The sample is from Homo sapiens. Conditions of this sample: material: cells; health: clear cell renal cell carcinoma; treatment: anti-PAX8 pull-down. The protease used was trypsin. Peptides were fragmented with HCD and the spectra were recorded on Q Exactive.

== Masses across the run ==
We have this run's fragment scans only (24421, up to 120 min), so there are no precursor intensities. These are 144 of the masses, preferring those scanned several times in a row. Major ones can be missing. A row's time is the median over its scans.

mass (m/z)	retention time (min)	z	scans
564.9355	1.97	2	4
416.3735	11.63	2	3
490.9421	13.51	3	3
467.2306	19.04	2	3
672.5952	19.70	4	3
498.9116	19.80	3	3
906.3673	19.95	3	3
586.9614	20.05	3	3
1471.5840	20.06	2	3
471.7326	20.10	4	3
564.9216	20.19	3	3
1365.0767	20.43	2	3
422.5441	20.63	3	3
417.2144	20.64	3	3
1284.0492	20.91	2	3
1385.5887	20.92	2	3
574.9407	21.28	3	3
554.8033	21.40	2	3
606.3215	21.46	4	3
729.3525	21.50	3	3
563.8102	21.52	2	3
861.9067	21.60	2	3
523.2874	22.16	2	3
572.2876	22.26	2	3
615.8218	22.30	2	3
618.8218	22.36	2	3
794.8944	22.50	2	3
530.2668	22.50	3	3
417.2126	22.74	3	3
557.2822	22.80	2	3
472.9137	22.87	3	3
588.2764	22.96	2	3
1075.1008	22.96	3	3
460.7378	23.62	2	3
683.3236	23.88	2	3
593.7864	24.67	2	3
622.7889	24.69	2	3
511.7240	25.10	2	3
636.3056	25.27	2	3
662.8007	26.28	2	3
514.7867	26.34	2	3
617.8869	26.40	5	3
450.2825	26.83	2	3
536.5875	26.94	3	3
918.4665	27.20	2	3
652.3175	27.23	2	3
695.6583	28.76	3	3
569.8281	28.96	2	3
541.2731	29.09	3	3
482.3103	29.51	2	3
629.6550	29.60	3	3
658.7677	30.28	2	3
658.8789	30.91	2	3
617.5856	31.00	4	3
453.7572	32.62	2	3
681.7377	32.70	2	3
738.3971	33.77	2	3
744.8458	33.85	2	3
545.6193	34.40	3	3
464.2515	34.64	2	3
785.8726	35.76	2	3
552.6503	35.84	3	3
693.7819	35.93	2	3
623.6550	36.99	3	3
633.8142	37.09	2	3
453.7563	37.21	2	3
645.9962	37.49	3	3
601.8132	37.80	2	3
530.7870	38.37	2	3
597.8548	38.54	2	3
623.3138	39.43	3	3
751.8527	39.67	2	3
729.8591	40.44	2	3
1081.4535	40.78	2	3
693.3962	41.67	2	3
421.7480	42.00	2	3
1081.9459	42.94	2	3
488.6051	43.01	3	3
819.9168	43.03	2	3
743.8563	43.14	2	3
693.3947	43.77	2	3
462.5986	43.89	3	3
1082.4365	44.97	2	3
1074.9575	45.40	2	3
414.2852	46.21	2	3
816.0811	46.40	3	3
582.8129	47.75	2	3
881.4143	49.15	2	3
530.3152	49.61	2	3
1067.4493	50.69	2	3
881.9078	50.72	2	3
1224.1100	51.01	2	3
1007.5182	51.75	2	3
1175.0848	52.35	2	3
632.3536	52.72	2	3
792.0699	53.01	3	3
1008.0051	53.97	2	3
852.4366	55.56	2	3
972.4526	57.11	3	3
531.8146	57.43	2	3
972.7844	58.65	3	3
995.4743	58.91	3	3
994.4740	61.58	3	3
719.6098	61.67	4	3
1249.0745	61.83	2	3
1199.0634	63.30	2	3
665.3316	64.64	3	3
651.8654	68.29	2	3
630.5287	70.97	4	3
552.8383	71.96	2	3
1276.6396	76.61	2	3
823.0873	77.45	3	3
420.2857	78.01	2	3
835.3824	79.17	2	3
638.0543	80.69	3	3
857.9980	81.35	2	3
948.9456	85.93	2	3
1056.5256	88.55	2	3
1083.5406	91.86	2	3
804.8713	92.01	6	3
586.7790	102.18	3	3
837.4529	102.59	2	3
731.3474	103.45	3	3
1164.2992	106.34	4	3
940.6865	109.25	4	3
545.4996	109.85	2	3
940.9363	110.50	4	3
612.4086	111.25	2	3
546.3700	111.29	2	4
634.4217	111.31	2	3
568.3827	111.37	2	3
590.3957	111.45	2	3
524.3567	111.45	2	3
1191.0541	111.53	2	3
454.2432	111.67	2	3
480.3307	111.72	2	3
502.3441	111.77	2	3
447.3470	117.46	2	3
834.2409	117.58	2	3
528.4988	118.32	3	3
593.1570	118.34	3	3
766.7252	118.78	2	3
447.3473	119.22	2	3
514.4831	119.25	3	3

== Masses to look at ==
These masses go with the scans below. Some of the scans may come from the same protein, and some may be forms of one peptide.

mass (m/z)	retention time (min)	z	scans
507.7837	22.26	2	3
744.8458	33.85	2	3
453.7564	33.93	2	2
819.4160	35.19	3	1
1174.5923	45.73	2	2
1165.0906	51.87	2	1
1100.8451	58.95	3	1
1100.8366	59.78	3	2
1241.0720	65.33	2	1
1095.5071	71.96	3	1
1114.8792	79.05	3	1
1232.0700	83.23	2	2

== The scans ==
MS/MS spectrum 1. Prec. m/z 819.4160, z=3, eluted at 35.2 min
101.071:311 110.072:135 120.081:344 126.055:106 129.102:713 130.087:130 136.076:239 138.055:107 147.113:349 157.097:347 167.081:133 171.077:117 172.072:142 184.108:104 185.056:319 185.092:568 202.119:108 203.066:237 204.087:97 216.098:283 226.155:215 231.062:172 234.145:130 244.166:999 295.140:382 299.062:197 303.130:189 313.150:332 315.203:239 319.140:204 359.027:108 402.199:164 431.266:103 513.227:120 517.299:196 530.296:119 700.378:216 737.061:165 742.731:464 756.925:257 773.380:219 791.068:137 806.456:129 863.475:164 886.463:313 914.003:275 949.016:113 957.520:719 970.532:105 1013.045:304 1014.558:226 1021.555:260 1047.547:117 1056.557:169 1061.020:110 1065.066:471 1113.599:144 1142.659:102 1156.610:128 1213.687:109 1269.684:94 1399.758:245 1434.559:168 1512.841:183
Assignment: DDPSQSTNVLGEAKKLNESQAPK
Certainty: high
Peak labels:
101.071  imm. Q
129.102  y1-H2O+
130.087  y1-NH3+
147.113  y1+
157.097  PS-CO internal
167.081  PS-H2O internal
185.092  PS internal
203.066  a2+
216.098  SQ internal
226.155  y2-H2O+
231.062  b2+
244.166  y2+
295.140  PSQ-H2O internal
303.130  SQS internal
313.150  PSQ internal
315.203  y3+
402.199  STNV internal
530.296  y5+
700.378  y13++
742.731  y21+++
756.925  y14++
773.380  y7+
806.456  y15++
863.475  y16++
886.463  y8+
914.003  y17++
949.016  y18-NH3++
957.520  y18++
1013.045  y19-NH3++
1014.558  y9+
1021.555  y19++
1056.557  y20-NH3++
1065.066  y20++
1113.599  y21++
1142.659  y10+
1213.687  y11+
1399.758  y13+
1512.841  y14+

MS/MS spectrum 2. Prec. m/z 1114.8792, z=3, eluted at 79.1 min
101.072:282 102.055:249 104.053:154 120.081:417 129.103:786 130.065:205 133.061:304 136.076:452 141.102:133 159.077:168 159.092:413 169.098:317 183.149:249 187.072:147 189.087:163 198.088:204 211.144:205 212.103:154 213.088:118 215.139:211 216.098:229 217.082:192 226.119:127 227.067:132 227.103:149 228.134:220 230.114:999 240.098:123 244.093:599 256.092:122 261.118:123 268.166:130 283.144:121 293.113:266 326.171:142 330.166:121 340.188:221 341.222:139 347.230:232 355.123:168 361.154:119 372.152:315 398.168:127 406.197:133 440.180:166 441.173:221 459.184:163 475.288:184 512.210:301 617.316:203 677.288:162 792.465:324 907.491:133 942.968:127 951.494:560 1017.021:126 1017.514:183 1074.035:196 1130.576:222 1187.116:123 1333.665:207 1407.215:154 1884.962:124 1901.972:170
Assignment: DQQSAFYEILNM[+15.9949]PNLNEEQRNGFIQSLK
Certainty: fairly high
Peak labels:
101.072  imm. Q
102.055  imm. E
104.053  imm. M
120.081  imm. F
129.103  y1-H2O+
136.076  imm. Y
216.098  a2+
227.067  b2-NH3+
244.093  b2+
341.222  ILN internal
347.230  y3+
355.123  b3-NH3+
372.152  b3+
406.197  YEI internal
440.180  FYE internal
441.173  b4-H2O+
459.184  b4+
475.288  y4+
512.210  b5-H2O+
677.288  b6+
792.465  y7+
1017.514  y17++
1333.665  y22++
1407.215  y23++

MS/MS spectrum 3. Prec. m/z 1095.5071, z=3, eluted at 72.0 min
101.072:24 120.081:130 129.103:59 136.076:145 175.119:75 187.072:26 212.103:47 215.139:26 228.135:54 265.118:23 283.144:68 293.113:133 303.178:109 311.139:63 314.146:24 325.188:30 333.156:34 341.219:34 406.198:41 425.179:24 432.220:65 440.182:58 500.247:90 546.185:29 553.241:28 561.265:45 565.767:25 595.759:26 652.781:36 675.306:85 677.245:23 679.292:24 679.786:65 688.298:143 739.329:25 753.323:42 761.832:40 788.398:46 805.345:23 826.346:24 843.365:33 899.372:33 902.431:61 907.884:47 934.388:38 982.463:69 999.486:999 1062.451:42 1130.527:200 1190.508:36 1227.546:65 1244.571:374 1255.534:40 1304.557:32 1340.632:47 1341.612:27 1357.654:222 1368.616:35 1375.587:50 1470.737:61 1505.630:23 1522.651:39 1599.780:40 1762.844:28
Assignment: ADN[+0.9840]NFNKEQQNAFYEILNMPNLNEEQR
Certainty: low
Runners-up: ADNN[+0.9840]FNKEQQNAFYEILNMPNLNEEQR (very low); ADNNFN[+0.9840]KEQQNAFYEILNMPNLNEEQR (very low)
Positional isomers that this scan does not fully resolve.
Peak labels (first sequence):
101.072  imm. Q
120.081  imm. F
136.076  imm. Y
175.119  y1+
187.072  b2+
212.103  PN internal
228.135  LN internal
265.118  YE-CO internal
283.144  FY-CO internal
293.113  YE internal
303.178  y2+
311.139  FY internal
314.146  QNA internal
325.188  PNL internal
333.156  NAF internal
341.219  ILN internal
406.198  YEI internal
432.220  y3+
440.182  FYE internal
500.247  y8++
546.185  b5-NH3+
561.265  y4+
565.767  y9++
595.759  b10++
652.781  b11++
675.306  y5+
679.292  b12-H2O++
679.786  b12-NH3++
688.298  b12++
753.323  b13-NH3++
761.832  b13++
788.398  y6+
805.345  b7+
843.365  b14++
899.372  b15-NH3++
902.431  y7+
907.884  b15++
934.388  b8+
982.463  y8-NH3+
999.486  y8+
1062.451  b9+
1130.527  y9+
1190.508  b10+
1227.546  y10-NH3+
1244.571  y10+
1304.557  b11+
1340.632  y11-NH3+
1357.654  y11+
1375.587  b12+
1470.737  y12+
1505.630  b13-NH3+
1522.651  b13+
1599.780  y13+
1762.844  y14+

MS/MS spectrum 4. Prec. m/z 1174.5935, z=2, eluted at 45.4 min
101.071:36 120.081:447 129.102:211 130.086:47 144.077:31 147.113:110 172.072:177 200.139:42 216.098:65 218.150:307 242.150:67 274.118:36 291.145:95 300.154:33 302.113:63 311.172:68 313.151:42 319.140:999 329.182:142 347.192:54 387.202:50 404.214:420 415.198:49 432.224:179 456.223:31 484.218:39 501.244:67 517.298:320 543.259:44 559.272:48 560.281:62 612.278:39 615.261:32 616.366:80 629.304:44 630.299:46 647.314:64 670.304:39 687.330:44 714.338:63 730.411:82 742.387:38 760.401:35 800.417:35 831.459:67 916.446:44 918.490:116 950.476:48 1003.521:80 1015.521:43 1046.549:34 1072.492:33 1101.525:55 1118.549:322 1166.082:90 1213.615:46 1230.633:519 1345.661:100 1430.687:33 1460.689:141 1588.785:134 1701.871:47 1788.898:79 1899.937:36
Assignment: NGFIQSLKDDPSQSTNVLGEAK
Certainty: high
Peak labels:
101.071  imm. Q
120.081  imm. F
129.102  y1-H2O+
130.086  y1-NH3+
144.077  a2+
147.113  y1+
172.072  b2+
200.139  y2-H2O+
216.098  QS internal
218.150  y2+
242.150  IQ internal
291.145  a3+
300.154  LGE internal
302.113  b3-NH3+
313.151  PSQ internal
319.140  b3+
329.182  y3-H2O+
347.192  y3+
404.214  y4+
415.198  b4-NH3+
432.224  b4+
517.298  y5+
543.259  b5-NH3+
560.281  b5+
616.366  y6+
629.304  b6-H2O+
647.314  b6+
730.411  y7+
742.387  b7-H2O+
760.401  b7+
831.459  y8+
916.446  b17++
918.490  y9+
950.476  y18-NH3++
1003.521  b9+
1015.521  y19++
1046.549  y10+
1118.549  b10+
1166.082  precursor-NH3++
1213.615  y12-NH3+
1230.633  y12+
1345.661  y13+
1430.687  b13+
1460.689  y14+
1588.785  y15+
1701.871  y16+
1788.898  y17+
1899.937  y18-NH3+

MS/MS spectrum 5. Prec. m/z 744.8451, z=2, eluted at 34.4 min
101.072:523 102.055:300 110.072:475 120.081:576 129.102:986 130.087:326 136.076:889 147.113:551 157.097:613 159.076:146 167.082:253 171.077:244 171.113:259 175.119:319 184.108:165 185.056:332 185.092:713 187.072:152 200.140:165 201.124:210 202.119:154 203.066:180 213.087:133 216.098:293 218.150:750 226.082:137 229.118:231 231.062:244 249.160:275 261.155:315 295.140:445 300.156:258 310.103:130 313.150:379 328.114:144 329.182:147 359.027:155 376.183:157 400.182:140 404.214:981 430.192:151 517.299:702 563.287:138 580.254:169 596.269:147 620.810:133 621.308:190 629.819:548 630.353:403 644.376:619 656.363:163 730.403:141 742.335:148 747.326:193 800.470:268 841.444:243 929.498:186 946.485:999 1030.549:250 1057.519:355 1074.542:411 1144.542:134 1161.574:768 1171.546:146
Compared with scan 4, this peptide measures about 859.50 Da lighter. Shared peaks include that scan's y1+, y2+, y4+, y5+ and y7+.
Assignment: DDPSQS[+27.9949]TNVLGEAK
Certainty: low
Runners-up: DDPSQST[+27.9949]NVLGEAK (very low)
Positional isomers that this scan does not fully resolve.
Peak labels (first sequence):
101.072  imm. Q
102.055  imm. E
129.102  y1-H2O+
130.087  y1-NH3+
147.113  y1+
200.140  y2-H2O+
201.124  y2-NH3+
203.066  a2+
218.150  y2+
231.062  b2+
295.140  PSQ-H2O internal
300.156  LGE internal
310.103  b3-H2O+
313.150  PSQ internal
328.114  b3+
329.182  y3-H2O+
404.214  y4+
430.192  S[+27.9949]TNV internal
517.299  y5+
620.810  y12-H2O++
621.308  y12-NH3++
629.819  y12++
730.403  y7+
946.485  y9+
1057.519  y10-NH3+
1074.542  y10+
1144.542  y11-NH3+
1161.574  y11+

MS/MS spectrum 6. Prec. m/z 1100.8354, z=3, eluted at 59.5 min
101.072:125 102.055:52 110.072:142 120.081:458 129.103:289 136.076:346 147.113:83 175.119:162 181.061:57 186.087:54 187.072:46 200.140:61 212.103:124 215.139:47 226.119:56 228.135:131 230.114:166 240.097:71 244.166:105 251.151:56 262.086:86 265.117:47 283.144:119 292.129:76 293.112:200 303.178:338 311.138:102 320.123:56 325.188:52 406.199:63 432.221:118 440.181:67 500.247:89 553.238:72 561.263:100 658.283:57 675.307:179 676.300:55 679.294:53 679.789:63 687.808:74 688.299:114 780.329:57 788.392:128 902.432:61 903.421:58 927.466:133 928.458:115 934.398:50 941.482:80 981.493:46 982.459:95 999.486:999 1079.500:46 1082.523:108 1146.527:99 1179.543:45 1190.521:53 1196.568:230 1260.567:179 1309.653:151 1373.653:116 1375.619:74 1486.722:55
Assignment: ADNN[+0.9840]FNKEQQNAFYEILNM[+15.9949]PNLNEEQR
Certainty: very low
Runners-up: ADNNFN[+0.9840]KEQQNAFYEILNM[+15.9949]PNLNEEQR (very low); ADN[+0.9840]NFNKEQQNAFYEILNM[+15.9949]PNLNEEQR (very low)
Positional isomers that this scan does not fully resolve.
Peak labels (first sequence):
101.072  imm. Q
102.055  imm. E
120.081  imm. F
136.076  imm. Y
175.119  y1+
186.087  NA internal
187.072  b2+
200.140  LN-CO internal
212.103  PN internal
228.135  LN internal
262.086  NM[+15.9949] internal
265.117  YE-CO internal
283.144  FY-CO internal
293.112  YE internal
303.178  y2+
311.138  FY internal
325.188  PNL internal
406.199  YEI internal
432.221  y3+
440.181  FYE internal
500.247  y8++
561.263  y4+
658.283  y5-NH3+
675.307  y5+
679.294  b12-H2O++
679.789  b12-NH3++
688.299  b12++
788.392  y6+
902.432  y7+
934.398  b8+
982.459  y8-NH3+
999.486  y8+
1079.500  precursor-CH4SO+++
1082.523  y9-CH4SO+
1146.527  y9+
1190.521  b10+
1196.568  y10-CH4SO+
1260.567  y10+
1309.653  y11-CH4SO+
1373.653  y11+

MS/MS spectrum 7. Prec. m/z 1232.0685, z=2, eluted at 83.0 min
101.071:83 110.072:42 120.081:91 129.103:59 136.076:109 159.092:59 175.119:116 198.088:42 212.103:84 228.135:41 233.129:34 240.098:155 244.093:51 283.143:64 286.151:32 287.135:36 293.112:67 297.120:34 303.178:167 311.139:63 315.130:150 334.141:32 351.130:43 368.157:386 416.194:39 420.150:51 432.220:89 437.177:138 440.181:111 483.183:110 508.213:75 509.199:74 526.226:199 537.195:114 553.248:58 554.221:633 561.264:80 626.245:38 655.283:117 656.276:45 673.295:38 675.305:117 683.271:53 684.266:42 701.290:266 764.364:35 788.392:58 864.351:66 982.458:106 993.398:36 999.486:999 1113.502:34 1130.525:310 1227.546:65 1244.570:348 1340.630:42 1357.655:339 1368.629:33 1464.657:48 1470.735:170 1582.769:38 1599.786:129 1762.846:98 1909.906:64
Assignment: EQQN[-17.0265]AFYEILNMPNLNEEQR
Certainty: low
Runners-up: EQQ[-17.0265]NAFYEILNMPNLNEEQR (very low)
Positional isomers that this scan does not fully resolve.
Peak labels (first sequence):
101.071  imm. Q
120.081  imm. F
136.076  imm. Y
175.119  y1+
212.103  PN internal
228.135  LN internal
240.098  b2-H2O+
244.093  NE internal
283.143  FY-CO internal
286.151  y2-NH3+
293.112  YE internal
297.120  QN[-17.0265]A internal
303.178  y2+
311.139  FY internal
368.157  b3-H2O+
432.220  y3+
440.181  FYE internal
483.183  b4+
526.226  a5+
537.195  b5-NH3+
554.221  b5+
561.264  y4+
673.295  a6+
675.305  y5+
684.266  b6-NH3+
701.290  b6+
788.392  y6+
864.351  b7+
982.458  y8-NH3+
993.398  b8+
999.486  y8+
1113.502  y9-NH3+
1130.525  y9+
1227.546  y10-NH3+
1244.570  y10+
1340.630  y11-NH3+
1357.655  y11+
1464.657  b12+
1470.735  y12+
1599.786  y13+
1762.846  y14+
1909.906  y15+

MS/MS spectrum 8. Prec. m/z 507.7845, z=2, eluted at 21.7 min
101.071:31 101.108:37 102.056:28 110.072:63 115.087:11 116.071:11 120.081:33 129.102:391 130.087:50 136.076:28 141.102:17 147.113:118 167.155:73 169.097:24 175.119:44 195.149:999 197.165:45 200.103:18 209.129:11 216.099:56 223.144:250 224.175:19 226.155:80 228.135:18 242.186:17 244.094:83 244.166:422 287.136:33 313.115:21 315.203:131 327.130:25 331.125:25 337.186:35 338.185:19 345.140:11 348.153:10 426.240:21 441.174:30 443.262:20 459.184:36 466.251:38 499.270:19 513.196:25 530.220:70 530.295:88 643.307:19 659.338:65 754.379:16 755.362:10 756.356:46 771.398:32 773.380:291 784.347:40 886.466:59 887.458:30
Against scan 1, the neutral mass is about 1441.67 Da lighter. The peaks in common include that scan's y1+, y2+, y3+, y5+, y7+ and y8+.
Assignment: KLNESQAPK
Certainty: high
Peak labels:
101.071  imm. Q
101.108  a1+
102.056  imm. E
129.102  y1-H2O+
130.087  y1-NH3+
147.113  y1+
224.175  b2-H2O+
226.155  y2-H2O+
242.186  b2+
244.166  y2+
287.136  SQA internal
313.115  NES-H2O internal
315.203  y3+
327.130  ESQ-H2O internal
331.125  NES internal
345.140  ESQ internal
426.240  y4-NH3+
443.262  y4+
459.184  NESQ internal
499.270  precursor-NH3++
530.295  y5+
659.338  y6+
754.379  b7-NH3+
755.362  y7-H2O+
756.356  y7-NH3+
771.398  b7+
773.380  y7+
886.466  y8+

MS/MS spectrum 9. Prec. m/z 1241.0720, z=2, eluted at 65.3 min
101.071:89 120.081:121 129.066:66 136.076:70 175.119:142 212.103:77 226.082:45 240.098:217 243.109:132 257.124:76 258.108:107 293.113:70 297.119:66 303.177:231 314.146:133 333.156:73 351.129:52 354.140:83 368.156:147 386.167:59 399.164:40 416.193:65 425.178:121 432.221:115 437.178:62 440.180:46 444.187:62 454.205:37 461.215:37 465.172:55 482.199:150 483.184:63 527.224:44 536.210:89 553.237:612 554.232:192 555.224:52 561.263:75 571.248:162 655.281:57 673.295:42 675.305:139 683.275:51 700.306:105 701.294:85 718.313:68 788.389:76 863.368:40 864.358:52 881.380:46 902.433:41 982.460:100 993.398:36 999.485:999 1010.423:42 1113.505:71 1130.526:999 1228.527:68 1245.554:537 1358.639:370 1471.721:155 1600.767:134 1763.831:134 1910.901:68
Assignment: EQQNAFYEILN[+0.9840]MPNLNEEQR
Certainty: high
Peak labels:
101.071  imm. Q
120.081  imm. F
136.076  imm. Y
175.119  y1+
212.103  PN internal
240.098  b2-H2O+
243.109  QN internal
257.124  QQ internal
258.108  b2+
293.113  YE internal
303.177  y2+
314.146  QNA internal
333.156  NAF internal
368.156  b3-H2O+
386.167  b3+
432.221  y3+
440.180  FYE internal
461.215  QNAF internal
482.199  b4-H2O+
483.184  b4-NH3+
553.237  b5-H2O+
561.263  y4+
571.248  b5+
675.305  y5+
700.306  b6-H2O+
701.294  b6-NH3+
718.313  b6+
788.389  y6+
863.368  b7-H2O+
864.358  b7-NH3+
881.380  b7+
902.433  y7+
982.460  y8-NH3+
993.398  b8-NH3+
999.485  y8+
1010.423  b8+
1113.505  y9-NH3+
1130.526  y9+
1228.527  y10-NH3+
1245.554  y10+
1358.639  y11+
1471.721  y12+
1600.767  y13+
1763.831  y14+
1910.901  y15+

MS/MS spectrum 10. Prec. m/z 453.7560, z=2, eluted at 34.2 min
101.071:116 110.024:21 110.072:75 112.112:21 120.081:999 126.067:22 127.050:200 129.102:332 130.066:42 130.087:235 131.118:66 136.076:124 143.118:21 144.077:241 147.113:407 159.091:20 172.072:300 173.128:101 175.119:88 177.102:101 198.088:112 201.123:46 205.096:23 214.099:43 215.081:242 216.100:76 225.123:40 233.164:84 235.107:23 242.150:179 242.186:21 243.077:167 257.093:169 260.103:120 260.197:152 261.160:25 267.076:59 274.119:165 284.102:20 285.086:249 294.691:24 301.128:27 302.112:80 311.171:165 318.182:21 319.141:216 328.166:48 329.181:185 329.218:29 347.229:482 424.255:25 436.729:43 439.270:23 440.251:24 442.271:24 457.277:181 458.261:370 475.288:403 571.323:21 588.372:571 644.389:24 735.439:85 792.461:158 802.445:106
Compared with scan 4, this peptide measures about 1441.67 Da lighter. The peaks in common include that scan's b2+, b3+ and y1+. Shifted by that mass, divided by the ion's charge: scan 4's y16+ to 260.197 (y2+ here), y17+ to 347.229 (y3+ here), y19++ to 294.691 (y5++ here).
Assignment: NGFIQSLK
Certainty: high
Peak labels:
101.071  imm. Q
120.081  imm. F
129.102  y1-H2O+
130.087  y1-NH3+
144.077  a2+
147.113  y1+
172.072  b2+
173.128  SL-CO internal
177.102  GF-CO internal
198.088  QS-H2O internal
201.123  SL internal
205.096  GF internal
216.100  QS internal
233.164  FI-CO internal
242.150  IQ internal
242.186  y2-H2O+
260.197  y2+
261.160  FI internal
294.691  y5++
301.128  b3-H2O+
302.112  b3-NH3+
311.171  IQS-H2O internal
318.182  GFI internal
319.141  b3+
329.181  IQS internal
329.218  y3-H2O+
347.229  y3+
457.277  y4-H2O+
458.261  y4-NH3+
475.288  y4+
588.372  y5+
735.439  y6+
792.461  y7+

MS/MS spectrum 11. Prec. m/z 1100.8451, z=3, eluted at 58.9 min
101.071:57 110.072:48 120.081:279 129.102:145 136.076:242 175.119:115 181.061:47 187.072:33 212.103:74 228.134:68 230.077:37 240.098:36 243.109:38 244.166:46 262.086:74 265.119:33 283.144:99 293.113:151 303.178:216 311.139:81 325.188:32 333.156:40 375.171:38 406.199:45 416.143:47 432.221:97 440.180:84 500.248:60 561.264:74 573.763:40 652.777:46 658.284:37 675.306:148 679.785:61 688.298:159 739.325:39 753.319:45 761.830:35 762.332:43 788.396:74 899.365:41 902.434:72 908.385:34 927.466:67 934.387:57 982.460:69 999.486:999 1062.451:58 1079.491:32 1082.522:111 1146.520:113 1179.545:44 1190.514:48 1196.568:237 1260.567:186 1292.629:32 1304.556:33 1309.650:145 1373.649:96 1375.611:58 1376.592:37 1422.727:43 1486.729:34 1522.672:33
Relative to scan 9, the neutral mass is about 819.38 Da heavier. Recurring here: that scan's y1+, y2+, y3+, y4+, y5+, y6+, y7+ and y8+.
Assignment: ADNN[+0.9840]FNKEQQNAFYEILNM[+15.9949]PNLNEEQR
Certainty: low
Runners-up: ADN[+0.9840]NFNKEQQNAFYEILNM[+15.9949]PNLNEEQR (very low)
Positional isomers that this scan does not fully resolve.
Peak labels (first sequence):
101.071  imm. Q
120.081  imm. F
136.076  imm. Y
175.119  y1+
187.072  b2+
212.103  PN internal
228.134  LN internal
230.077  DN internal
243.109  QN internal
262.086  NM[+15.9949] internal
265.119  YE-CO internal
283.144  FY-CO internal
293.113  YE internal
303.178  y2+
311.139  FY internal
325.188  PNL internal
333.156  NAF internal
375.171  LNM[+15.9949] internal
406.199  YEI internal
416.143  b4+
432.221  y3+
440.180  FYE internal
500.248  y8++
561.264  y4+
573.763  y9++
652.777  b11++
658.284  y5-NH3+
675.306  y5+
679.785  b12-NH3++
688.298  b12++
753.319  b13-NH3++
761.830  b13++
762.332  b13++ iso1
788.396  y6+
899.365  b15-NH3++
902.434  y7+
934.387  b8+
982.460  y8-NH3+
999.486  y8+
1062.451  b9+
1082.522  y9-CH4SO+
1146.520  y9+
1190.514  b10+
1196.568  y10-CH4SO+
1260.567  y10+
1304.556  b11+
1309.650  y11-CH4SO+
1373.649  y11+
1422.727  y12-CH4SO+
1486.729  y12+
1522.672  b13+

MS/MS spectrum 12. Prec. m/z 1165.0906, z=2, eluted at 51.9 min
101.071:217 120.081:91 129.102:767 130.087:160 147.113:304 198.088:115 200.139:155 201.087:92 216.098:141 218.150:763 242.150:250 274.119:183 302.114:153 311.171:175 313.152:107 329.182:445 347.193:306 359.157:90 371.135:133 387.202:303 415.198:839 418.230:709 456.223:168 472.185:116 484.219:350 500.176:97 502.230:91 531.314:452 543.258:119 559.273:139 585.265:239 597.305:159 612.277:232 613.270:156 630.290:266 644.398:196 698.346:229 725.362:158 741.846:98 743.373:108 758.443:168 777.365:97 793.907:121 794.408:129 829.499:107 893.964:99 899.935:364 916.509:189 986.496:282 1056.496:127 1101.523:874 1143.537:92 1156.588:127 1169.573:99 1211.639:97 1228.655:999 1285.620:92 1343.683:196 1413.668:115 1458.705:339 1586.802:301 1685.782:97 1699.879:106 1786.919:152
Assignment: N[-17.0265]GFIQSLKDDPSQSANLLAEAK
Certainty: medium
Peak labels:
101.071  imm. Q
120.081  imm. F
129.102  y1-H2O+
130.087  y1-NH3+
147.113  y1+
198.088  QS-H2O internal
200.139  y2-H2O+
201.087  AE internal
216.098  QS internal
218.150  y2+
242.150  IQ internal
274.119  a3+
302.114  b3+
313.152  PSQ internal
329.182  y3-H2O+
347.193  y3+
359.157  KDD internal
387.202  a4+
415.198  b4+
418.230  y4+
531.314  y5+
543.258  b5+
585.265  PSQSAN internal
612.277  b6-H2O+
630.290  b6+
644.398  y6+
725.362  b7-H2O+
741.846  b14-H2O++
743.373  b7+
758.443  y7+
777.365  b15-H2O++
793.907  y15++
794.408  y15++ iso1
893.964  y17++
899.935  b17++
916.509  y9+
986.496  b9+
1101.523  b10+
1228.655  y12+
1343.683  y13+
1413.668  b13+
1458.705  y14+
1586.802  y15+
1685.782  b16+
1699.879  y16+
1786.919  y17+

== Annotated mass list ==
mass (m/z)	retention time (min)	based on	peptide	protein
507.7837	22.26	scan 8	KLNESQAPK	spa of Staphylococcus aureus, a contaminant
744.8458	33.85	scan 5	DDPSQS[+27.9949]TNVLGEAK (site uncertain)	spa of Staphylococcus aureus, a contaminant
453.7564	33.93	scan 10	NGFIQSLK	spa of Staphylococcus aureus, a contaminant
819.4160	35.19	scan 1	DDPSQSTNVLGEAKKLNESQAPK	spa of Staphylococcus aureus, a contaminant
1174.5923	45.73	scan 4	NGFIQSLKDDPSQSTNVLGEAK	spa of Staphylococcus aureus, a contaminant
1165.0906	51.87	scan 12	N[-17.0265]GFIQSLKDDPSQSANLLAEAK (uncertain)	spa of Staphylococcus aureus, a contaminant, if the peptide is right
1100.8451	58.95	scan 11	ADNN[+0.9840]FNKEQQNAFYEILNM[+15.9949]PNLNEEQR (site uncertain)	spa of Staphylococcus aureus, a contaminant
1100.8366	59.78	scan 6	ADNN[+0.9840]FNKEQQNAFYEILNM[+15.9949]PNLNEEQR (site uncertain)	spa of Staphylococcus aureus, a contaminant
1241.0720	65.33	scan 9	EQQNAFYEILN[+0.9840]MPNLNEEQR	spa of Staphylococcus aureus, a contaminant
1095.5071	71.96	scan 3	ADN[+0.9840]NFNKEQQNAFYEILNMPNLNEEQR (site uncertain)	spa of Staphylococcus aureus, a contaminant
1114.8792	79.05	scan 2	DQQSAFYEILNM[+15.9949]PNLNEEQRNGFIQSLK	spa of Staphylococcus aureus, a contaminant
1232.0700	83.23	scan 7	EQQN[-17.0265]AFYEILNMPNLNEEQR (only a guess)	spa of Staphylococcus aureus, a contaminant, if the peptide is right

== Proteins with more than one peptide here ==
- Scans 1, 2, 3, 4, 5, 6, 8, 9, 10 and 11: 8 peptides of Immunoglobulin G-binding protein A (spa, P38507, Staphylococcus aureus), a common contaminant. These scans cover residues 62-69 and 103-180 of its 508 residues. Scans 7 and 12 may belong here too.